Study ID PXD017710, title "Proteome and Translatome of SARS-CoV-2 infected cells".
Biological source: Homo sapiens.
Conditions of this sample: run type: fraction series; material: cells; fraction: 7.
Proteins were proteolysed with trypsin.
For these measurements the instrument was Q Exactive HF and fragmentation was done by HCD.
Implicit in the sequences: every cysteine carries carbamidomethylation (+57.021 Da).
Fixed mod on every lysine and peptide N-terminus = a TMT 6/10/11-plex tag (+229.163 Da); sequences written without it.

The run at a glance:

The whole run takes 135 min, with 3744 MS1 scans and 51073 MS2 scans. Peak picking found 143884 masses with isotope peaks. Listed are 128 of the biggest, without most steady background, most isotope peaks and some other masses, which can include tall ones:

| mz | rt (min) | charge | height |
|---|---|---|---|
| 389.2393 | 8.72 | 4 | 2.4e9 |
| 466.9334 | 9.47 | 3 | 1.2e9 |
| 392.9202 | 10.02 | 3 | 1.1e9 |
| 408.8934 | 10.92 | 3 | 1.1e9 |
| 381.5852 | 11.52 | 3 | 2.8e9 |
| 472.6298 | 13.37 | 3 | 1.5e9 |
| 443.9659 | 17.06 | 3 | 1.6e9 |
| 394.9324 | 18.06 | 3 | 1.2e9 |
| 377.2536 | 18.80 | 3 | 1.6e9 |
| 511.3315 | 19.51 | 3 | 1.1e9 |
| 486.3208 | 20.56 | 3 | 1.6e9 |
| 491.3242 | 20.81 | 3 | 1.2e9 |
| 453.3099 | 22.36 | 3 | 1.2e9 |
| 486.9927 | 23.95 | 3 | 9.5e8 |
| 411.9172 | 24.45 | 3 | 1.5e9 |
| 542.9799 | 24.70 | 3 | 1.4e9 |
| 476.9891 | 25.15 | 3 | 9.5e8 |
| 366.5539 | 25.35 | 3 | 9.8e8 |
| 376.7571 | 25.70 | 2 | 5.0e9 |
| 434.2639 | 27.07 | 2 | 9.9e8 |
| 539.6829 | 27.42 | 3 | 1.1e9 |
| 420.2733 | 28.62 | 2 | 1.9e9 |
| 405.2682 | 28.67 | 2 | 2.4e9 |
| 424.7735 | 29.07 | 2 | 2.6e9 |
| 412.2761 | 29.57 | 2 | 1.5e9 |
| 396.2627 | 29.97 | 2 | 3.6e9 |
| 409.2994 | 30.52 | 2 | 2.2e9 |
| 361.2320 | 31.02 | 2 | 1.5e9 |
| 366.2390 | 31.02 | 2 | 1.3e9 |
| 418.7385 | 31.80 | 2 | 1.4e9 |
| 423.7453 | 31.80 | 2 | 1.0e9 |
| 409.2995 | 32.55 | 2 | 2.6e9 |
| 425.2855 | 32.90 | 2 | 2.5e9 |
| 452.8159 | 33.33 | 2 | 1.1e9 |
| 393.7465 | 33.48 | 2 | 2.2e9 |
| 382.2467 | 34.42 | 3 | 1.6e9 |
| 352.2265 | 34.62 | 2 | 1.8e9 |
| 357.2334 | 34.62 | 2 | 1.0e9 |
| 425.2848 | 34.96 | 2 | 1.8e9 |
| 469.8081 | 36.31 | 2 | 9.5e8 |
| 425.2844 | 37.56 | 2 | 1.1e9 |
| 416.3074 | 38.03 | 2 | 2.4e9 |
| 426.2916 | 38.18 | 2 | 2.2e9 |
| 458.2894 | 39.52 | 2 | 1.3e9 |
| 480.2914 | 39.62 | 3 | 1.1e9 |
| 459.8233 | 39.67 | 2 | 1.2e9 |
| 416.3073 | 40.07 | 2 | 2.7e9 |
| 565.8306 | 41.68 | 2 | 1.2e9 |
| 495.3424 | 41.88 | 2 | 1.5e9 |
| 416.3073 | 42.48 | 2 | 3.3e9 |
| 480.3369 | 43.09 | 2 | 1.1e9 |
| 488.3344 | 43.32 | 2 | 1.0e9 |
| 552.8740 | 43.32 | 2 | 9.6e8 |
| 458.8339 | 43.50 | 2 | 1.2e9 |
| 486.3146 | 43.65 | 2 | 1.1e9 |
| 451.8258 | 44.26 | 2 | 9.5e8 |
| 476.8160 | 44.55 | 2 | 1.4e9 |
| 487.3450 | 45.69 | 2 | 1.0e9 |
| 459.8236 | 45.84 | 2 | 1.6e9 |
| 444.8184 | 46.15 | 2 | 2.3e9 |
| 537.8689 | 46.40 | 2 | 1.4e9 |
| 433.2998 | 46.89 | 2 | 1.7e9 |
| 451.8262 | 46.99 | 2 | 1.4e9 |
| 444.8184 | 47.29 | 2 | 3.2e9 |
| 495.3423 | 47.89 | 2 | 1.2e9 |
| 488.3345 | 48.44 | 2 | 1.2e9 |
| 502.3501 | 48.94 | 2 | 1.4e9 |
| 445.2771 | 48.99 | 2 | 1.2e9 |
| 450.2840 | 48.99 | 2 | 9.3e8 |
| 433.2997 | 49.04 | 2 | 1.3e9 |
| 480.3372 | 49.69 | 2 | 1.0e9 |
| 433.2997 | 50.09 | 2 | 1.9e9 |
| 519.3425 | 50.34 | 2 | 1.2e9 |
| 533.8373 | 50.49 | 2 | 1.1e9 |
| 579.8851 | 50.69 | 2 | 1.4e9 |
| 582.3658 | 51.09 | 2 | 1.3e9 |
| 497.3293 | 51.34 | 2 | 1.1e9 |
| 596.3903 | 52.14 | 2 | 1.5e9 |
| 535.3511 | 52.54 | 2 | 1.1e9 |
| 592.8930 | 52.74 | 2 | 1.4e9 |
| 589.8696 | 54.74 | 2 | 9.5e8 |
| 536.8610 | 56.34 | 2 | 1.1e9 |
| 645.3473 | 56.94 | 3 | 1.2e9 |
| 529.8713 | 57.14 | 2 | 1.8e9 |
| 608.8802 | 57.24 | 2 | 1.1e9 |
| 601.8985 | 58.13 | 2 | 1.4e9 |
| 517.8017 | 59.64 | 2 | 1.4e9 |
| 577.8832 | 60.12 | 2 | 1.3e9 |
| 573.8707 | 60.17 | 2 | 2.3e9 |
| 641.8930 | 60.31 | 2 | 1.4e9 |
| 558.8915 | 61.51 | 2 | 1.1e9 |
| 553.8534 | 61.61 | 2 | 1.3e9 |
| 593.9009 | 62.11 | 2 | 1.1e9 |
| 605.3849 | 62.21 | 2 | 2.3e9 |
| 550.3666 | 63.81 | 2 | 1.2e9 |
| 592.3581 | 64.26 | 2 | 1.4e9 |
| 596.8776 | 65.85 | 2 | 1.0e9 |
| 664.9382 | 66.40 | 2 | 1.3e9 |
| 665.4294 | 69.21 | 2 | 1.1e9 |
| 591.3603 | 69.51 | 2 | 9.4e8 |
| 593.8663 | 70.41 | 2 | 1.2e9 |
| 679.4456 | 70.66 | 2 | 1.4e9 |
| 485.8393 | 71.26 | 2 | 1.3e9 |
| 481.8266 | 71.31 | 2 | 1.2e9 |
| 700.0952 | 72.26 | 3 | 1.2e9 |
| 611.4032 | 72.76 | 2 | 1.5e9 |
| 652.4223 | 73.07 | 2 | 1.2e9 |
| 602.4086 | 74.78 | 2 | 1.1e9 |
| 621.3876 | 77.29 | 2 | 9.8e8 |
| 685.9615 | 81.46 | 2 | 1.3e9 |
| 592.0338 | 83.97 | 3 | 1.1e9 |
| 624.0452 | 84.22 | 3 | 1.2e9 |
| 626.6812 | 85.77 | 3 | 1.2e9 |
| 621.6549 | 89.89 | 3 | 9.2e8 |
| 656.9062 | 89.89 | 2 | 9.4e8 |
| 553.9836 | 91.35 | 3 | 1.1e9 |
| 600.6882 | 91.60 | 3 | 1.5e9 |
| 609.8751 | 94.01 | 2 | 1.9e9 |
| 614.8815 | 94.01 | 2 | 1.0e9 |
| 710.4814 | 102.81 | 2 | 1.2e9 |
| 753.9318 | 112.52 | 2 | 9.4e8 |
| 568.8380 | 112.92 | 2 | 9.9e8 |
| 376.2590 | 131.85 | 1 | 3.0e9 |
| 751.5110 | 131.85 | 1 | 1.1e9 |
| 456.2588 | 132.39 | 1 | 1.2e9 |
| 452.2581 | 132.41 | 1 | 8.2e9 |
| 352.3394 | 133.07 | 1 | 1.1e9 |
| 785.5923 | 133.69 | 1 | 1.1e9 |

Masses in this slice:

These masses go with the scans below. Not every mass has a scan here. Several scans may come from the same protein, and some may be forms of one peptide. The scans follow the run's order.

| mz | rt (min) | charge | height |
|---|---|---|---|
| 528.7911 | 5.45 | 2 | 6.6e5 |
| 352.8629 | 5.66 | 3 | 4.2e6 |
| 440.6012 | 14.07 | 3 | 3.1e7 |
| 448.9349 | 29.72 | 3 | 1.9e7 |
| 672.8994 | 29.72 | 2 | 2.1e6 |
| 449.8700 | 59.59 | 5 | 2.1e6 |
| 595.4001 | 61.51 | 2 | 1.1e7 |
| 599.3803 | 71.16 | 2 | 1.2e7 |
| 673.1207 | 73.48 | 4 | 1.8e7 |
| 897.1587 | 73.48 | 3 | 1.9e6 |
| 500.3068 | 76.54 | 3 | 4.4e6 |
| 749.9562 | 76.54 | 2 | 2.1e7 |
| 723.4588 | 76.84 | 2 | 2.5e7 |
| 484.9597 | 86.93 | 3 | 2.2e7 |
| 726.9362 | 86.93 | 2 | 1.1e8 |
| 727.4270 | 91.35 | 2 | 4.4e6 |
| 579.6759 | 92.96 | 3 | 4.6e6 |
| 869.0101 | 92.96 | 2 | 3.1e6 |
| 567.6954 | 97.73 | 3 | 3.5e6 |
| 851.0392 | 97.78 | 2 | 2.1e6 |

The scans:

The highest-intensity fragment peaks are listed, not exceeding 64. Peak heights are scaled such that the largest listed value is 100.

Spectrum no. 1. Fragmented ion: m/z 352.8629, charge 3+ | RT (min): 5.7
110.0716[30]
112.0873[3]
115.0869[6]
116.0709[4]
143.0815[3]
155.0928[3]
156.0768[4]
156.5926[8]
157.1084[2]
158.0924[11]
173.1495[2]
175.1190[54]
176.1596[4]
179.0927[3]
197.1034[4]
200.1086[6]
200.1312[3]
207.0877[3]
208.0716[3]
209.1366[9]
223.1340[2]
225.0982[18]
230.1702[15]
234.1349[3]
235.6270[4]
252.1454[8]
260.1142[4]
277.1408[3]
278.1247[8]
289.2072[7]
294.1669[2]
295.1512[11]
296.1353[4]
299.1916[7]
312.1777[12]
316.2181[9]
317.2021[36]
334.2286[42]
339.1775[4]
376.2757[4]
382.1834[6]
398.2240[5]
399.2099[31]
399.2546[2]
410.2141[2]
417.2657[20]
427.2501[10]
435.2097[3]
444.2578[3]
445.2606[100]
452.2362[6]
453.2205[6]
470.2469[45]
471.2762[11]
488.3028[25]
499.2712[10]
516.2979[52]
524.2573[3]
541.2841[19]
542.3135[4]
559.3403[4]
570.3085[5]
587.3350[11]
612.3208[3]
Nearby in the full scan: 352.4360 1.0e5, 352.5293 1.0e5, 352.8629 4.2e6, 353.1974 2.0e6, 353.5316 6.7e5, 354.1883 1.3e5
Hits:
1) SQAAASHR, confident, 99%
Peak assignments:
110.0716 immonium H
112.0873 immonium R-NH3
115.0869 internal AA-CO
143.0815 internal AA
156.5926 y2^2
157.1084 y1-H2O
158.0924 y1-NH3
175.1190 y1
197.1034 internal SH-CO
200.1086 y3^2
207.0877 internal SH-H2O
225.0982 internal SH
230.1702 cleaved tag
235.6270 y4^2
278.1247 internal ASH-H2O
289.2072 a1
294.1669 y2-H2O
295.1512 y2-NH3
296.1353 internal ASH
312.1777 y2
317.2021 b1
382.1834 y3-NH3
399.2099 y3
417.2657 a2
427.2501 b2-H2O
445.2606 b2
452.2362 y4-H2O
453.2205 y4-NH3
470.2469 y4
488.3028 a3
499.2712 b3-NH3
516.2979 b3
524.2573 y5-NH3
541.2841 y5
559.3403 a4
570.3085 b4-NH3
587.3350 b4
612.3208 y6

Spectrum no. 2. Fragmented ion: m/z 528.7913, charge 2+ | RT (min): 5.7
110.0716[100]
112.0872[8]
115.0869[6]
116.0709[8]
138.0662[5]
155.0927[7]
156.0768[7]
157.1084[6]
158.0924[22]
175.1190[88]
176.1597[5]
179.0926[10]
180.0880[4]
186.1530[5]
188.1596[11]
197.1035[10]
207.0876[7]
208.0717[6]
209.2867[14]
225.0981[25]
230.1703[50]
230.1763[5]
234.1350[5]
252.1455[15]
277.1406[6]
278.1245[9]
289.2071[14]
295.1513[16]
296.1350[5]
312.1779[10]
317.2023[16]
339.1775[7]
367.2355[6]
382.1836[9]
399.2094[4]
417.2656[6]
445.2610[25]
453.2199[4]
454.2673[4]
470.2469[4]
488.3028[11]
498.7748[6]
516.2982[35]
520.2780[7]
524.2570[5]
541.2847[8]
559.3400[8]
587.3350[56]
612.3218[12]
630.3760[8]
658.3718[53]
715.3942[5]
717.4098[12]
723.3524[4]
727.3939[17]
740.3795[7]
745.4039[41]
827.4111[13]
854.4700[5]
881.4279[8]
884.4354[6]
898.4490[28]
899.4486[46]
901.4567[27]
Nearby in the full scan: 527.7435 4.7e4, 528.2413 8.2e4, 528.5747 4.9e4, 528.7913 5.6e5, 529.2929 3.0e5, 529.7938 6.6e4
Same neutral mass as scan 1, in a different charge state and at about the same time. Recurring here: scan 1's b3, b4, y1, y2, y3, y4, y5 and y6.
Hits:
1) SQAAASHR, confident, 99%
Peak assignments:
110.0716 immonium H
112.0872 immonium R-NH3
157.1084 y1-H2O
158.0924 y1-NH3
175.1190 y1
197.1035 internal SH-CO
207.0876 internal SH-H2O
225.0981 internal SH
230.1703 cleaved tag
278.1245 internal ASH-H2O
289.2071 a1
295.1513 y2-NH3
296.1350 internal ASH
312.1779 y2
317.2023 b1
382.1836 y3-NH3
399.2094 y3
417.2656 a2
445.2610 b2
453.2199 y4-NH3
470.2469 y4
488.3028 a3
516.2982 b3
520.2780 p-NH3^2
524.2570 y5-NH3
541.2847 y5
559.3400 a4
587.3350 b4
612.3218 y6
630.3760 a5
658.3718 b5
717.4098 a6
723.3524 y7-NH3
727.3939 b6-H2O
740.3795 y7
745.4039 b6

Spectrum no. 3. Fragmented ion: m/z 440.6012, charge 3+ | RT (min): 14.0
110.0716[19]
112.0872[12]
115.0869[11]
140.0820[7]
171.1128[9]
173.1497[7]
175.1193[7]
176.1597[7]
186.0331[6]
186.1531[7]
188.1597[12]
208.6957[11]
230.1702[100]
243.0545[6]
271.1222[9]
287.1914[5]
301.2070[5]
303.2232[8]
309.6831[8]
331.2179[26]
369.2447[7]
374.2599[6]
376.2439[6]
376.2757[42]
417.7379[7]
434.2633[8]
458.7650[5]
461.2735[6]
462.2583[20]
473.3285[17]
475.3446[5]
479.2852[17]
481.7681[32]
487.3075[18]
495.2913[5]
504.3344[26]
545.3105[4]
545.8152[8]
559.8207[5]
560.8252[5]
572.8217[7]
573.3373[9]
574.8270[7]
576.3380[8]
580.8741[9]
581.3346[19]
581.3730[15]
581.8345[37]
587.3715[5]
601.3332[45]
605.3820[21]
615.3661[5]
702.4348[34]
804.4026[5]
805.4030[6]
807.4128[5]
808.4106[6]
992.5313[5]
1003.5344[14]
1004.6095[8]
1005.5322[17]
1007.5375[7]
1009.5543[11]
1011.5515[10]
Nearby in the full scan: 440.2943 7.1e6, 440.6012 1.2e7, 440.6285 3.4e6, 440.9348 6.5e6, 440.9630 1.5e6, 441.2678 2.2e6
Hits:
1) TMRPTQK, confident, 99%
Peak assignments:
112.0872 immonium R-NH3
230.1702 cleaved tag
303.2232 a1
309.6831 b3^2
331.2179 b1
376.2757 y1
434.2633 a2
462.2583 b2
487.3075 y2-NH3
495.2913 y6^2
504.3344 y2
587.3715 y3-H2O
601.3332 b3-NH3
605.3820 y3
702.4348 y4

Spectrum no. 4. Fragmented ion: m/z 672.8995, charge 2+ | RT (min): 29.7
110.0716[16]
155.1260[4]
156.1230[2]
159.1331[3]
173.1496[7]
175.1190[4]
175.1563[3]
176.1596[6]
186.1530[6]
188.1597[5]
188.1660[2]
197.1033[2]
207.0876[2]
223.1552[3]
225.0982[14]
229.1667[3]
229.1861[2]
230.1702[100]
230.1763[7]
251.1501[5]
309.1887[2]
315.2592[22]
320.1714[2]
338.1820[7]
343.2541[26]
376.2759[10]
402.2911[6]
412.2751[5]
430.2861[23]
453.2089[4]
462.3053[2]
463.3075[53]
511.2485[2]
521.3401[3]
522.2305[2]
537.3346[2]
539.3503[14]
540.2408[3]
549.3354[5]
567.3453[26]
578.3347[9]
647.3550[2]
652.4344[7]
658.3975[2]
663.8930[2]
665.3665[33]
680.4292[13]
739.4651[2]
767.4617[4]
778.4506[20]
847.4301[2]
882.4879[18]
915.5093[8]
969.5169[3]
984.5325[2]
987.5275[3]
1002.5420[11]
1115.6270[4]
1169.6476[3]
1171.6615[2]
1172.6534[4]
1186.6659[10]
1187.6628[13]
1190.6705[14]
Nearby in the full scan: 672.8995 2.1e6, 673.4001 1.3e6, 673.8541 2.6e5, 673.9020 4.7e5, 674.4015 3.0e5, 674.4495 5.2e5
Hits:
1) LSHLSDSK, confident, 99%
Peak assignments:
110.0716 immonium H
197.1033 internal SH-CO
207.0876 internal SH-H2O
223.1552 internal HL-CO
225.0982 internal SH
230.1702 cleaved tag
251.1501 internal HL
315.2592 a1
320.1714 internal SHL-H2O
338.1820 internal SHL
343.2541 b1
376.2759 y1
402.2911 a2
412.2751 b2-H2O
430.2861 b2
453.2089 internal HLSD
463.3075 y2
539.3503 a3
549.3354 b3-H2O
567.3453 b3
578.3347 y3
647.3550 y4-H2O
652.4344 a4
663.8930 p-H2O^2
665.3665 y4
680.4292 b4
739.4651 a5
767.4617 b5
778.4506 y5
882.4879 b6
915.5093 y6
969.5169 b7
984.5325 y7-H2O
1002.5420 y7

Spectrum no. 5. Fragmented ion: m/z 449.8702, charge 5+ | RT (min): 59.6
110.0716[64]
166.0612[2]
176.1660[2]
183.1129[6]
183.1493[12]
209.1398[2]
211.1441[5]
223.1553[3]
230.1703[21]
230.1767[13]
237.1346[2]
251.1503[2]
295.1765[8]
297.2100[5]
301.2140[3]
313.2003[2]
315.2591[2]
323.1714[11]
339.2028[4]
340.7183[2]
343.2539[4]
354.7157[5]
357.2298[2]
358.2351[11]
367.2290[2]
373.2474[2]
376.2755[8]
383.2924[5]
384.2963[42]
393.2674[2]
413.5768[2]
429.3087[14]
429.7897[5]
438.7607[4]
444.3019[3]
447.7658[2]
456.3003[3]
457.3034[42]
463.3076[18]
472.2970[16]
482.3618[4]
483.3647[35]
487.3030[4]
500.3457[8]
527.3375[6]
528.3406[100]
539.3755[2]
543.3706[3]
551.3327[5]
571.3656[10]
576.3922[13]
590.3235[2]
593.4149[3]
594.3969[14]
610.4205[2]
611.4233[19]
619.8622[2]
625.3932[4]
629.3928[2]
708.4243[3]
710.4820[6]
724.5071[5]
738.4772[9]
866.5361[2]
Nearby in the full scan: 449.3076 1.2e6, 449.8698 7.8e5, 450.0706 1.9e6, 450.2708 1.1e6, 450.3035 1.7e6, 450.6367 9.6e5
Hits:
1) LEVHVSLHQDLVNRK, confident, 99%
Peak assignments:
110.0716 immonium H
230.1703 cleaved tag
315.2591 a1
343.2539 b1
354.7157 b4^2
373.2474 y4^2
376.2755 y1
413.5768 y8^3
429.7897 y5^2
438.7607 b6-H2O^2
444.3019 a2
447.7658 b6^2
472.2970 b2
487.3030 y6^2
543.3706 a3
551.3327 y7^2
571.3656 b3
619.8622 y8^2
629.3928 y3-NH3
708.4243 b4

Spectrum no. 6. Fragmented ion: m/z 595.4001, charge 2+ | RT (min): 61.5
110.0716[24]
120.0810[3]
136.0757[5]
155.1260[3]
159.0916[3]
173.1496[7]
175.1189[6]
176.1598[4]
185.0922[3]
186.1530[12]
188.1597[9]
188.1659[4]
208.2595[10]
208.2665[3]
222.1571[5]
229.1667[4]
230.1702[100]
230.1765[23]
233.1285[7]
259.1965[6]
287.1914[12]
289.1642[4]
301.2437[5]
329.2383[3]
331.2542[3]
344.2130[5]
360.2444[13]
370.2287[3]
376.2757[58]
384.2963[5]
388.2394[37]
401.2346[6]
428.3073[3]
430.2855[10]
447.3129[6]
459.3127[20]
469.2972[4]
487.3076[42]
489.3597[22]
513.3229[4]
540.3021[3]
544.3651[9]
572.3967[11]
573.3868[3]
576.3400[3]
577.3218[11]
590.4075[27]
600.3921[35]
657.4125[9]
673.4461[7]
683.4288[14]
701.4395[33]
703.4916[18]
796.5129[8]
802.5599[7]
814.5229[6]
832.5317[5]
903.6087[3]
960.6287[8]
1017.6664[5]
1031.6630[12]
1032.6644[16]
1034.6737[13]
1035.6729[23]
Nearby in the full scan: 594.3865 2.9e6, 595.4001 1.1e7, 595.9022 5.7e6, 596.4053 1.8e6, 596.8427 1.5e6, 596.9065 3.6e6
Hits:
1) GTVLTIK, confident, 99%
Peak assignments:
230.1702 cleaved tag
259.1965 a1
287.1914 b1
360.2444 a2
370.2287 b2-H2O
376.2757 y1
388.2394 b2
459.3127 a3
469.2972 b3-H2O
487.3076 b3
489.3597 y2
572.3967 y3-H2O
573.3868 y3-NH3
590.4075 y3
600.3921 b4
673.4461 a5
683.4288 b5-H2O
701.4395 b5
703.4916 y4
796.5129 b6-H2O
802.5599 y5
814.5229 b6
903.6087 y6

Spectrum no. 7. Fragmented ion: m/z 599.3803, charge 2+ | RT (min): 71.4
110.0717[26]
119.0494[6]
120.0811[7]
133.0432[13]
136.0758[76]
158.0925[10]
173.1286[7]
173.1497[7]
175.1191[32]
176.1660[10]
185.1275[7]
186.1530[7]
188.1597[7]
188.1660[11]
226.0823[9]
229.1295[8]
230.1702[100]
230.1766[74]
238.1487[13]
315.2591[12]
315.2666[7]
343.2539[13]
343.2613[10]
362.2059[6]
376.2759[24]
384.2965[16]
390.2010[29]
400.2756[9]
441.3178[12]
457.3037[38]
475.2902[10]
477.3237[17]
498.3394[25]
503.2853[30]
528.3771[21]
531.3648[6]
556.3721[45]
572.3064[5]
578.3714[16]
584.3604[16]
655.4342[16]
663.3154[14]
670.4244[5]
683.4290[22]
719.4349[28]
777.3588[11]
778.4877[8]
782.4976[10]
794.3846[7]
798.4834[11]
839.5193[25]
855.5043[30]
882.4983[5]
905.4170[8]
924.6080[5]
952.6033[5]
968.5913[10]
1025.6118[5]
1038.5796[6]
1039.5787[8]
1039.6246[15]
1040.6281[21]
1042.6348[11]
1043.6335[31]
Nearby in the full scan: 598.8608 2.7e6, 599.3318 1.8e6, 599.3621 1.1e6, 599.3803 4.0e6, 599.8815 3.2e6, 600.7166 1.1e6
Hits:
1) LGPSVVGLAR, confident, 99%
Peak assignments:
158.0925 y1-NH3
175.1191 y1
229.1295 y2-NH3
230.1702 cleaved tag
315.2591 a1
343.2539 b1
400.2756 b2
584.3604 b4
655.4342 a5
683.4290 b5
782.4976 b6
798.4834 y8
839.5193 b7
855.5043 y9
924.6080 a8
952.6033 b8

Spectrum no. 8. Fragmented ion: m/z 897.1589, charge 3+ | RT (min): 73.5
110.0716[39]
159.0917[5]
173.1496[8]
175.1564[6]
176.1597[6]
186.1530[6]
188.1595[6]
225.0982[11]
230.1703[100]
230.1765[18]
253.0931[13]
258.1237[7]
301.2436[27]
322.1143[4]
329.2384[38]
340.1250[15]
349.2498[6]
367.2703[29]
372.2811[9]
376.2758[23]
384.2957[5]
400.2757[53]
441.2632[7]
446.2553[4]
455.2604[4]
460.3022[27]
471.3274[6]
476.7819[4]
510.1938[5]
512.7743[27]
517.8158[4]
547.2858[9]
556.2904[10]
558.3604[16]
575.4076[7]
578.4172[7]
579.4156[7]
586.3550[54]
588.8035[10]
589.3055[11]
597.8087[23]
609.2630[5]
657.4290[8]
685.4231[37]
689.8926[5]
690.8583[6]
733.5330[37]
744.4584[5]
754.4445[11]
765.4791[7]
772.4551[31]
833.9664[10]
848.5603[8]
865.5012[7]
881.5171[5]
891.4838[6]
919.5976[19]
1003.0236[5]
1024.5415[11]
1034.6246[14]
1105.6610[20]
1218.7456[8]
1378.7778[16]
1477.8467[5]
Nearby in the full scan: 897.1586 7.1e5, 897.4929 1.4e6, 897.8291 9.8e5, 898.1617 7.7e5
Hits:
1) VAWVSHDSTVCLADADKK, confident, 99%
Peak assignments:
110.0716 immonium H
159.0917 immonium W
225.0982 internal SH
230.1703 cleaved tag
253.0931 internal HD
258.1237 internal AW
301.2436 a1
322.1143 internal SHD-H2O
329.2384 b1
340.1250 internal SHD
367.2703 y2^2
372.2811 a2
376.2758 y1
400.2757 b2
446.2553 b6-H2O^2
455.2604 b6^2
460.3022 y4^2
512.7743 b7^2
517.8158 y5^2
547.2858 b8-H2O^2
556.2904 b8^2
558.3604 a3
586.3550 b3
597.8087 b9-H2O^2
657.4290 a4
685.4231 b4
689.8926 y8^2
733.5330 y2
744.4584 a5
754.4445 b5-H2O
772.4551 b5
848.5603 y3
891.4838 p-NH3^3
919.5976 y4
1003.0236 y14^2
1024.5415 b7
1034.6246 y5
1105.6610 y6
1218.7456 y7
1378.7778 y8
1477.8467 y9

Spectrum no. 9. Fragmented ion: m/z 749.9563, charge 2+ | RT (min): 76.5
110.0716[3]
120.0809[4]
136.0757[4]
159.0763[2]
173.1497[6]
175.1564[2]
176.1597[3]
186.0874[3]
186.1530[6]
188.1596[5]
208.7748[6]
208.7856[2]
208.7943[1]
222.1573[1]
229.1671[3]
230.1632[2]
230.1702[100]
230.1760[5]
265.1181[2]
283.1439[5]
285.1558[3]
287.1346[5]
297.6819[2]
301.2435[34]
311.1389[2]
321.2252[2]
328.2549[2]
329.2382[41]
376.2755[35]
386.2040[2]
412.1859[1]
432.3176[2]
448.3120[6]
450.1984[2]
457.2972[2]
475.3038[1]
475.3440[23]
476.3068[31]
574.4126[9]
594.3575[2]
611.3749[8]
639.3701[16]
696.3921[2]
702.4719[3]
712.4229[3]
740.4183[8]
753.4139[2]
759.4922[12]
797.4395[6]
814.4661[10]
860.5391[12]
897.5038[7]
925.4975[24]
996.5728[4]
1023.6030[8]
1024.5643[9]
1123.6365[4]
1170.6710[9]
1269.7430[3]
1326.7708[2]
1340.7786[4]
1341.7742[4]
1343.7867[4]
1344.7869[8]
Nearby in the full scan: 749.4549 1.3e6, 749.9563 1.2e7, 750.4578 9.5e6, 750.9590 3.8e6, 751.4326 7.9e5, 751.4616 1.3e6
Hits:
1) VFYTGQVVK, confident, 99%
Peak assignments:
120.0809 immonium F
136.0757 immonium Y
159.0763 internal TG
186.0874 internal GQ
230.1702 cleaved tag
265.1181 internal YT
283.1439 internal FY-CO
285.1558 internal GQV
287.1346 internal TGQ
301.2435 a1
311.1389 internal FY
329.2382 b1
376.2755 y1
386.2040 internal TGQV
412.1859 internal FYT
448.3120 a2
450.1984 internal YTGQ
475.3440 y2
476.3068 b2
574.4126 y3
611.3749 a3
639.3701 b3
702.4719 y4
712.4229 a4
740.4183 b4
759.4922 y5
797.4395 b5
860.5391 y6
897.5038 a6
925.4975 b6
996.5728 a7
1023.6030 y7
1024.5643 b7
1123.6365 b8
1170.6710 y8

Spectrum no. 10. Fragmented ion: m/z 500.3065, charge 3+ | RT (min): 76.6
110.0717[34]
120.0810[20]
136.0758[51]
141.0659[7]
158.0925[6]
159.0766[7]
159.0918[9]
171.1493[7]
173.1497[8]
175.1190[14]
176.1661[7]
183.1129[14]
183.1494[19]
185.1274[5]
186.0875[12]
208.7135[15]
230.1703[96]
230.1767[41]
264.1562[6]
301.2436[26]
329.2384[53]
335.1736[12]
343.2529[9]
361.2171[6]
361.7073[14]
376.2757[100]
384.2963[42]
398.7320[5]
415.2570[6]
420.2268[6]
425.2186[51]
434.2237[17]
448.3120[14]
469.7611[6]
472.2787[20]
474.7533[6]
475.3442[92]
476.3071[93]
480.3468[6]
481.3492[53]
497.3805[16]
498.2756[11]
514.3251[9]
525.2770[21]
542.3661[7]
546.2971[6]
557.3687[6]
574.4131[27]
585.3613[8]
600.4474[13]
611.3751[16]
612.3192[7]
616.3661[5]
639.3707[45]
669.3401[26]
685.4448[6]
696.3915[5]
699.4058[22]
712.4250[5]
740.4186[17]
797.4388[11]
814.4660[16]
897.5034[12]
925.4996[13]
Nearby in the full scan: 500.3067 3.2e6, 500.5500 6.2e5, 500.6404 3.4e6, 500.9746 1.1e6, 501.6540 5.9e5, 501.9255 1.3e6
Same neutral mass as scan 9, at another charge and at about the same time. Recurring here: scan 9's b2, b3, b4, b5, b6, y1, y2 and y3.
Hits:
1) VFYTGQVVK, confident, 99%
Peak assignments:
120.0810 immonium F
136.0758 immonium Y
141.0659 internal TG-H2O
158.0925 internal GQ-CO
159.0766 internal TG
186.0875 internal GQ
230.1703 cleaved tag
301.2436 a1
329.2384 b1
376.2757 y1
448.3120 a2
475.3442 y2
476.3071 b2
574.4131 y3
611.3751 a3
639.3707 b3
685.4448 y4-NH3
712.4250 a4
740.4186 b4
797.4388 b5
897.5034 a6
925.4996 b6

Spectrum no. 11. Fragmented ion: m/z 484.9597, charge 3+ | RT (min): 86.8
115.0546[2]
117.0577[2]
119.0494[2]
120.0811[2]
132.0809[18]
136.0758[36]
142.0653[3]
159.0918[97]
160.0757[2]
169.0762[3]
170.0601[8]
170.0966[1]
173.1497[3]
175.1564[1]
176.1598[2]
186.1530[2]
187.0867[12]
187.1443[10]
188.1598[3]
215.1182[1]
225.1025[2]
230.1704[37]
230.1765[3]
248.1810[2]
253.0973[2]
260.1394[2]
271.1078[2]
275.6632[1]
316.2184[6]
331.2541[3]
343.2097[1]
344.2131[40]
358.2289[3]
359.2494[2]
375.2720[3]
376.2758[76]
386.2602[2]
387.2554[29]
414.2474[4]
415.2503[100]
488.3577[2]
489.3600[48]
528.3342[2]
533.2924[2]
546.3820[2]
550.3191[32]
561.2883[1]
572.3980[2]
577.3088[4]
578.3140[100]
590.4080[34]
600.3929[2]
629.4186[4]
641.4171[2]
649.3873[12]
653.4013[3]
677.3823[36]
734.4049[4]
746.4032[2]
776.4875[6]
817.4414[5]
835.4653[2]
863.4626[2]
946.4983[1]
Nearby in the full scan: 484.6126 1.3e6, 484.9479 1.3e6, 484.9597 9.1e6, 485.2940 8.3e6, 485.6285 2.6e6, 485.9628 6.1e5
Hits:
1) NAYVWTLK, confident, 99%
Peak assignments:
136.0758 immonium Y
159.0918 immonium W
230.1704 cleaved tag
316.2184 a1
344.2131 b1
359.2494 y1-NH3
376.2758 y1
387.2554 a2
415.2503 b2
489.3600 y2
550.3191 a3
561.2883 b3-NH3
572.3980 y3-H2O
578.3140 b3
590.4080 y3
649.3873 a4
677.3823 b4
776.4875 y4
835.4653 a5
863.4626 b5
946.4983 b6-H2O

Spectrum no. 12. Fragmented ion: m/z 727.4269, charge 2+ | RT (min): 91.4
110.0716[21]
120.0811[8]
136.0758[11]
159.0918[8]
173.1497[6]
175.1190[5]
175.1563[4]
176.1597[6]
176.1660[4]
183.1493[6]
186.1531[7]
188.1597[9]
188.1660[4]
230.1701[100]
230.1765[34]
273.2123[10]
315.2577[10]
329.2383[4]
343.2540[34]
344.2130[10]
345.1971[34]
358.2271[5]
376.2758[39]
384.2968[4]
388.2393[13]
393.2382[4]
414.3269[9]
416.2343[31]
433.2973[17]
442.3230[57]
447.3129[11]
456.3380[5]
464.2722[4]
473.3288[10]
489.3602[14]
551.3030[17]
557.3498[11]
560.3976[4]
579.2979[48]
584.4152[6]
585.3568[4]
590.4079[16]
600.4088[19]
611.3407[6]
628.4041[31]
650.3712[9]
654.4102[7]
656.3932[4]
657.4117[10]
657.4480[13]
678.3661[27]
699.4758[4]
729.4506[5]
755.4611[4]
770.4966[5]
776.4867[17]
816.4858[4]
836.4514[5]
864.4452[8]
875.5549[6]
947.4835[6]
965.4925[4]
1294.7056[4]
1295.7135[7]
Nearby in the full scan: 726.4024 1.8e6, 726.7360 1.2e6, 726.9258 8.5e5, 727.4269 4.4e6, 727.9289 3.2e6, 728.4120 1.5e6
Against scan 11, this peptide measures about 0.98 Da heavier. The peaks in common include scan 11's y1, y2, y3 and y4. Moved by the same mass: that scan's b1 to 345.1971, b2 to 416.2343, b3 to 579.2979, b4 to 678.3661, b5 to 864.4452.
Hits:
1) N[Deamidated]AYVWTLK, confident, 98%
Peak assignments:
136.0758 immonium Y
159.0918 immonium W
230.1701 cleaved tag
345.1971 b1
376.2758 y1
388.2393 a2
416.2343 b2
489.3602 y2
551.3030 a3
579.2979 b3
590.4079 y3
650.3712 a4
678.3661 b4
776.4867 y4
836.4514 a5
864.4452 b5
875.5549 y5
947.4835 b6-H2O
965.4925 b6

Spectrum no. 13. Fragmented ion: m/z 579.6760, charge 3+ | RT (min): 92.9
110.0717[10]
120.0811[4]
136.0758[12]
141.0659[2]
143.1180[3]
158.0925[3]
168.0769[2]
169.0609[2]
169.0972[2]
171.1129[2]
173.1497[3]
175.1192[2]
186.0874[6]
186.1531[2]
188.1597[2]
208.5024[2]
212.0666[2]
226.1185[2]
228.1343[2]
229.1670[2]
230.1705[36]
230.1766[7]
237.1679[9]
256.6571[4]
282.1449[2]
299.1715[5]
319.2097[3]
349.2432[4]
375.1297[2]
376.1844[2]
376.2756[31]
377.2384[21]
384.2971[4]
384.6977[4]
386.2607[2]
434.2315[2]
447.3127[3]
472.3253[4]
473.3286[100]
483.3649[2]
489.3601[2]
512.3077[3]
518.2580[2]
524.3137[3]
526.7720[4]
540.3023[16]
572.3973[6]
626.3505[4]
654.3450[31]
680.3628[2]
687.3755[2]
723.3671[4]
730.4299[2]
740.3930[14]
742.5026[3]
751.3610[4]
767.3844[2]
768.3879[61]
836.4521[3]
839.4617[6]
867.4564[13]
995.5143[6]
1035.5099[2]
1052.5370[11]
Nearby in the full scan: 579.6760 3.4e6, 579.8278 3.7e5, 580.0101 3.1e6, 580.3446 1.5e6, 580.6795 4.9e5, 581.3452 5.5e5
Hits:
1) FYNNVQGLVPK, confident, 99%
Peak assignments:
120.0811 immonium F
136.0758 immonium Y
143.1180 internal GL-CO
158.0925 internal QG-CO
171.1129 internal GL
186.0874 internal QG
228.1343 internal VQ
230.1705 cleaved tag
237.1679 y2^2
299.1715 internal QGL
349.2432 a1
376.2756 y1
377.2384 b1
473.3286 y2
512.3077 a2
540.3023 b2
572.3973 y3
626.3505 a3
654.3450 b3
740.3930 a4
742.5026 y5
751.3610 b4-NH3
768.3879 b4
839.4617 a5
867.4564 b5
995.5143 b6
1035.5099 b7-NH3
1052.5370 b7

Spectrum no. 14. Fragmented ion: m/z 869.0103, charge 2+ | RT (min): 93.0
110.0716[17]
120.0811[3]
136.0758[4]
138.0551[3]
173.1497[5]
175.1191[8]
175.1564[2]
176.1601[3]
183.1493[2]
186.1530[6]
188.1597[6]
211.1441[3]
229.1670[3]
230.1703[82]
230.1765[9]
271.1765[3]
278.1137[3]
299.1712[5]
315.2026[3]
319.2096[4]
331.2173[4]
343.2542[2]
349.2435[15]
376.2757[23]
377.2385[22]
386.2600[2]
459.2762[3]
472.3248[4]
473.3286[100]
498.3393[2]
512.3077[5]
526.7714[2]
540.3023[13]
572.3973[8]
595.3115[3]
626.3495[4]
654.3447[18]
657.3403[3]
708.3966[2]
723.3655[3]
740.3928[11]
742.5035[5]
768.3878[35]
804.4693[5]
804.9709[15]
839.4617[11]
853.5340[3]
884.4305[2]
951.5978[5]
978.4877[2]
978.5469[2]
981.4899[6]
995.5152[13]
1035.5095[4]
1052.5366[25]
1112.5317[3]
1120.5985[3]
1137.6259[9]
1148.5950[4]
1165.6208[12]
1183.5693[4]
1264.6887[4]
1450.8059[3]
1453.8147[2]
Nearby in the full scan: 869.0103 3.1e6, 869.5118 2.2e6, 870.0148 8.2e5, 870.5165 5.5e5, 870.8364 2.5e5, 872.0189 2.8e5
The same neutral mass as scan 13, in a different charge state and at about the same time. Recurring here: that scan's b3, b4, b6, b7, y1, y2, y3 and y5.
Hits:
1) FYNNVQGLVPK, confident, 99%
Peak assignments:
120.0811 immonium F
136.0758 immonium Y
230.1703 cleaved tag
278.1137 internal YN
299.1712 internal QGL
349.2435 a1
376.2757 y1
377.2385 b1
473.3286 y2
512.3077 a2
540.3023 b2
572.3973 y3
626.3495 a3
654.3447 b3
740.3928 a4
742.5035 y5
768.3878 b4
853.5340 y6-NH3
978.4877 b6-NH3
995.5152 b6
1035.5095 b7-NH3
1052.5366 b7
1137.6259 a8
1148.5950 b8-NH3
1165.6208 b8
1264.6887 b9

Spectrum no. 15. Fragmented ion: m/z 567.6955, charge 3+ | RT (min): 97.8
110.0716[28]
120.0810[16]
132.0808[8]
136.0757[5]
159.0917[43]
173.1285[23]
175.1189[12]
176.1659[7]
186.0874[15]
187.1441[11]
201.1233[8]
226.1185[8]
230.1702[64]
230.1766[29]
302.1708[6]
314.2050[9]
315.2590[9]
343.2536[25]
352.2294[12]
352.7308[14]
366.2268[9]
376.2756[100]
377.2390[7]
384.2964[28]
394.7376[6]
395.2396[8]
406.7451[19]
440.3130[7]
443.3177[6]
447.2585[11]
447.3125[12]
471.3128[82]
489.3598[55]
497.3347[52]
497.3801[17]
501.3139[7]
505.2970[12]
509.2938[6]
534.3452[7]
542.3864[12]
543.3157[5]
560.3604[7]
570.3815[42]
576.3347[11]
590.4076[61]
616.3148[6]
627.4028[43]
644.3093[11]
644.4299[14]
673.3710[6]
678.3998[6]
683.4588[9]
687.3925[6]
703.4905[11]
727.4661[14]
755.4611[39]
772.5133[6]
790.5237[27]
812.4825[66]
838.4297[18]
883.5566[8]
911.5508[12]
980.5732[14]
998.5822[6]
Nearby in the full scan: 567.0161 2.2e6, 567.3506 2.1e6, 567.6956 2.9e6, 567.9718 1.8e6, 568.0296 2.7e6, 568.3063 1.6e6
Hits:
1) LQVGQGVSLTLK, confident, 99%
Peak assignments:
173.1285 internal SL-CO
186.0874 internal GQ
201.1233 internal SL
230.1702 cleaved tag
302.1708 internal SLT
315.2590 a1
343.2536 b1
376.2756 y1
443.3177 a2
471.3128 b2
489.3598 y2
542.3864 a3
570.3815 b3
590.4076 y3
627.4028 b4
703.4905 y4
727.4661 a5
755.4611 b5
772.5133 y5-H2O
790.5237 y5
812.4825 b6
883.5566 a7
911.5508 b7
980.5732 b8-H2O
998.5822 b8
Likely also present: FQAFDWGSSAK (3+), giving y2 447.3125, b2 505.2970, y3 534.3452, b3 576.3347, y5 678.3998, b5 838.4297

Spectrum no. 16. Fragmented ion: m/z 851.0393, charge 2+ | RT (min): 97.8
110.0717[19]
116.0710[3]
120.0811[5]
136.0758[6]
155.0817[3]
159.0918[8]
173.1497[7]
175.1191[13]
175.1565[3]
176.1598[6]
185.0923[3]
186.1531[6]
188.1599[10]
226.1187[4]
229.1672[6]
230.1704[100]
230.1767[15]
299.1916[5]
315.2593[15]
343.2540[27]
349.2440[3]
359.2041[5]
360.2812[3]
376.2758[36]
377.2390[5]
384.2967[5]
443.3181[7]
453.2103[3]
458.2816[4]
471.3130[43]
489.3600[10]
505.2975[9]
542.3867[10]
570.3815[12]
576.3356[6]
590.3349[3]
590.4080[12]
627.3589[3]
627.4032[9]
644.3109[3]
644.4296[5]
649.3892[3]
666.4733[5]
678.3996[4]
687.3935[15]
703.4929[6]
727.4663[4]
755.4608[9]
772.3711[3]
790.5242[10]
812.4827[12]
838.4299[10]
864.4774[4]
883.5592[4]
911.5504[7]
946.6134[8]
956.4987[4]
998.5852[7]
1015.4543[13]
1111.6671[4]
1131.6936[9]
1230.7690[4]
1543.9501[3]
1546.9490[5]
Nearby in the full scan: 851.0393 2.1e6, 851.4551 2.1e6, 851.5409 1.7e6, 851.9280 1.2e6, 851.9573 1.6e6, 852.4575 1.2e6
Same neutral mass as scan 15, in a different charge state and at about the same time. Recurring here: that scan's b6, b7, b8, y1, y2, y3, y4 and y5.
Hits:
1) LQVGQGVSLTLK, confident, 99%
Peak assignments:
230.1704 cleaved tag
315.2593 a1
343.2540 b1
376.2758 y1
443.3181 a2
471.3130 b2
489.3600 y2
542.3867 a3
570.3815 b3
590.4080 y3
627.4032 b4
703.4929 y4
727.4663 a5
755.4608 b5
790.5242 y5
812.4827 b6
883.5592 a7
911.5504 b7
946.6134 y7
998.5852 b8
1111.6671 b9
1131.6936 y9
1230.7690 y10
Likely also present: FQAFDWGSSAK (2+), giving b2 505.2975, b3 576.3356, y5 678.3996, b5 838.4299, y6 864.4774

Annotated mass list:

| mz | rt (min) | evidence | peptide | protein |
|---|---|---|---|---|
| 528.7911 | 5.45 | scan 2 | SQAAASHR | PDCD11 |
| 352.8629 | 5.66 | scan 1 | SQAAASHR | PDCD11 |
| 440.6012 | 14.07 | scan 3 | TMRPTQK | PDCD11 |
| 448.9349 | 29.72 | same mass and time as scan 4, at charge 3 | LSHLSDSK | PDCD11 |
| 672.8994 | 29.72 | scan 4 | LSHLSDSK | PDCD11 |
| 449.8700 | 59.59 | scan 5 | LEVHVSLHQDLVNRK | PDCD11 |
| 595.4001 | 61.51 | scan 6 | GTVLTIK | PDCD11 |
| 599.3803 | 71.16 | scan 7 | LGPSVVGLAR | PDCD11 |
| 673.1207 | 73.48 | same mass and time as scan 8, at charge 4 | VAWVSHDSTVCLADADKK | ARPC1B |
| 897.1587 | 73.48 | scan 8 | VAWVSHDSTVCLADADKK | ARPC1B |
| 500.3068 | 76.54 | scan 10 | VFYTGQVVK | PDCD11 |
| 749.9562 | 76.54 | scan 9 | VFYTGQVVK | PDCD11 |
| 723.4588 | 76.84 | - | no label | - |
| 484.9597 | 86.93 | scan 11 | NAYVWTLK | ARPC1B |
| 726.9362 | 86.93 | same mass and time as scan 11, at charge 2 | NAYVWTLK | ARPC1B |
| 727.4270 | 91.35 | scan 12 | N[Deamidated]AYVWTLK | ARPC1B |
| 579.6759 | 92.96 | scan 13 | FYNNVQGLVPK | PDCD11 |
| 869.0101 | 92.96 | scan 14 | FYNNVQGLVPK | PDCD11 |
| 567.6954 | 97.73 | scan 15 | LQVGQGVSLTLK | PDCD11 |
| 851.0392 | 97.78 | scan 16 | LQVGQGVSLTLK | PDCD11 |

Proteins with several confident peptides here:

- Scans 1, 2, 3, 4, 5, 6, 7, 9, 10, 13, 14, 15 and 16: 9 peptides of Protein RRP5 homolog (PDCD11, Q14690). These scans cover residues 396-403, 458-464, 561-571, 585-593, 904-918, 970-981, 1002-1008, 1343-1352 and 1739-1746 of its 1871 residues.
- Scans 8, 11 and 12: 2 peptides of Actin-related protein 2/3 complex subunit 1B (ARPC1B, O15143). These scans cover residues 75-82 and 217-234 of its 372 residues.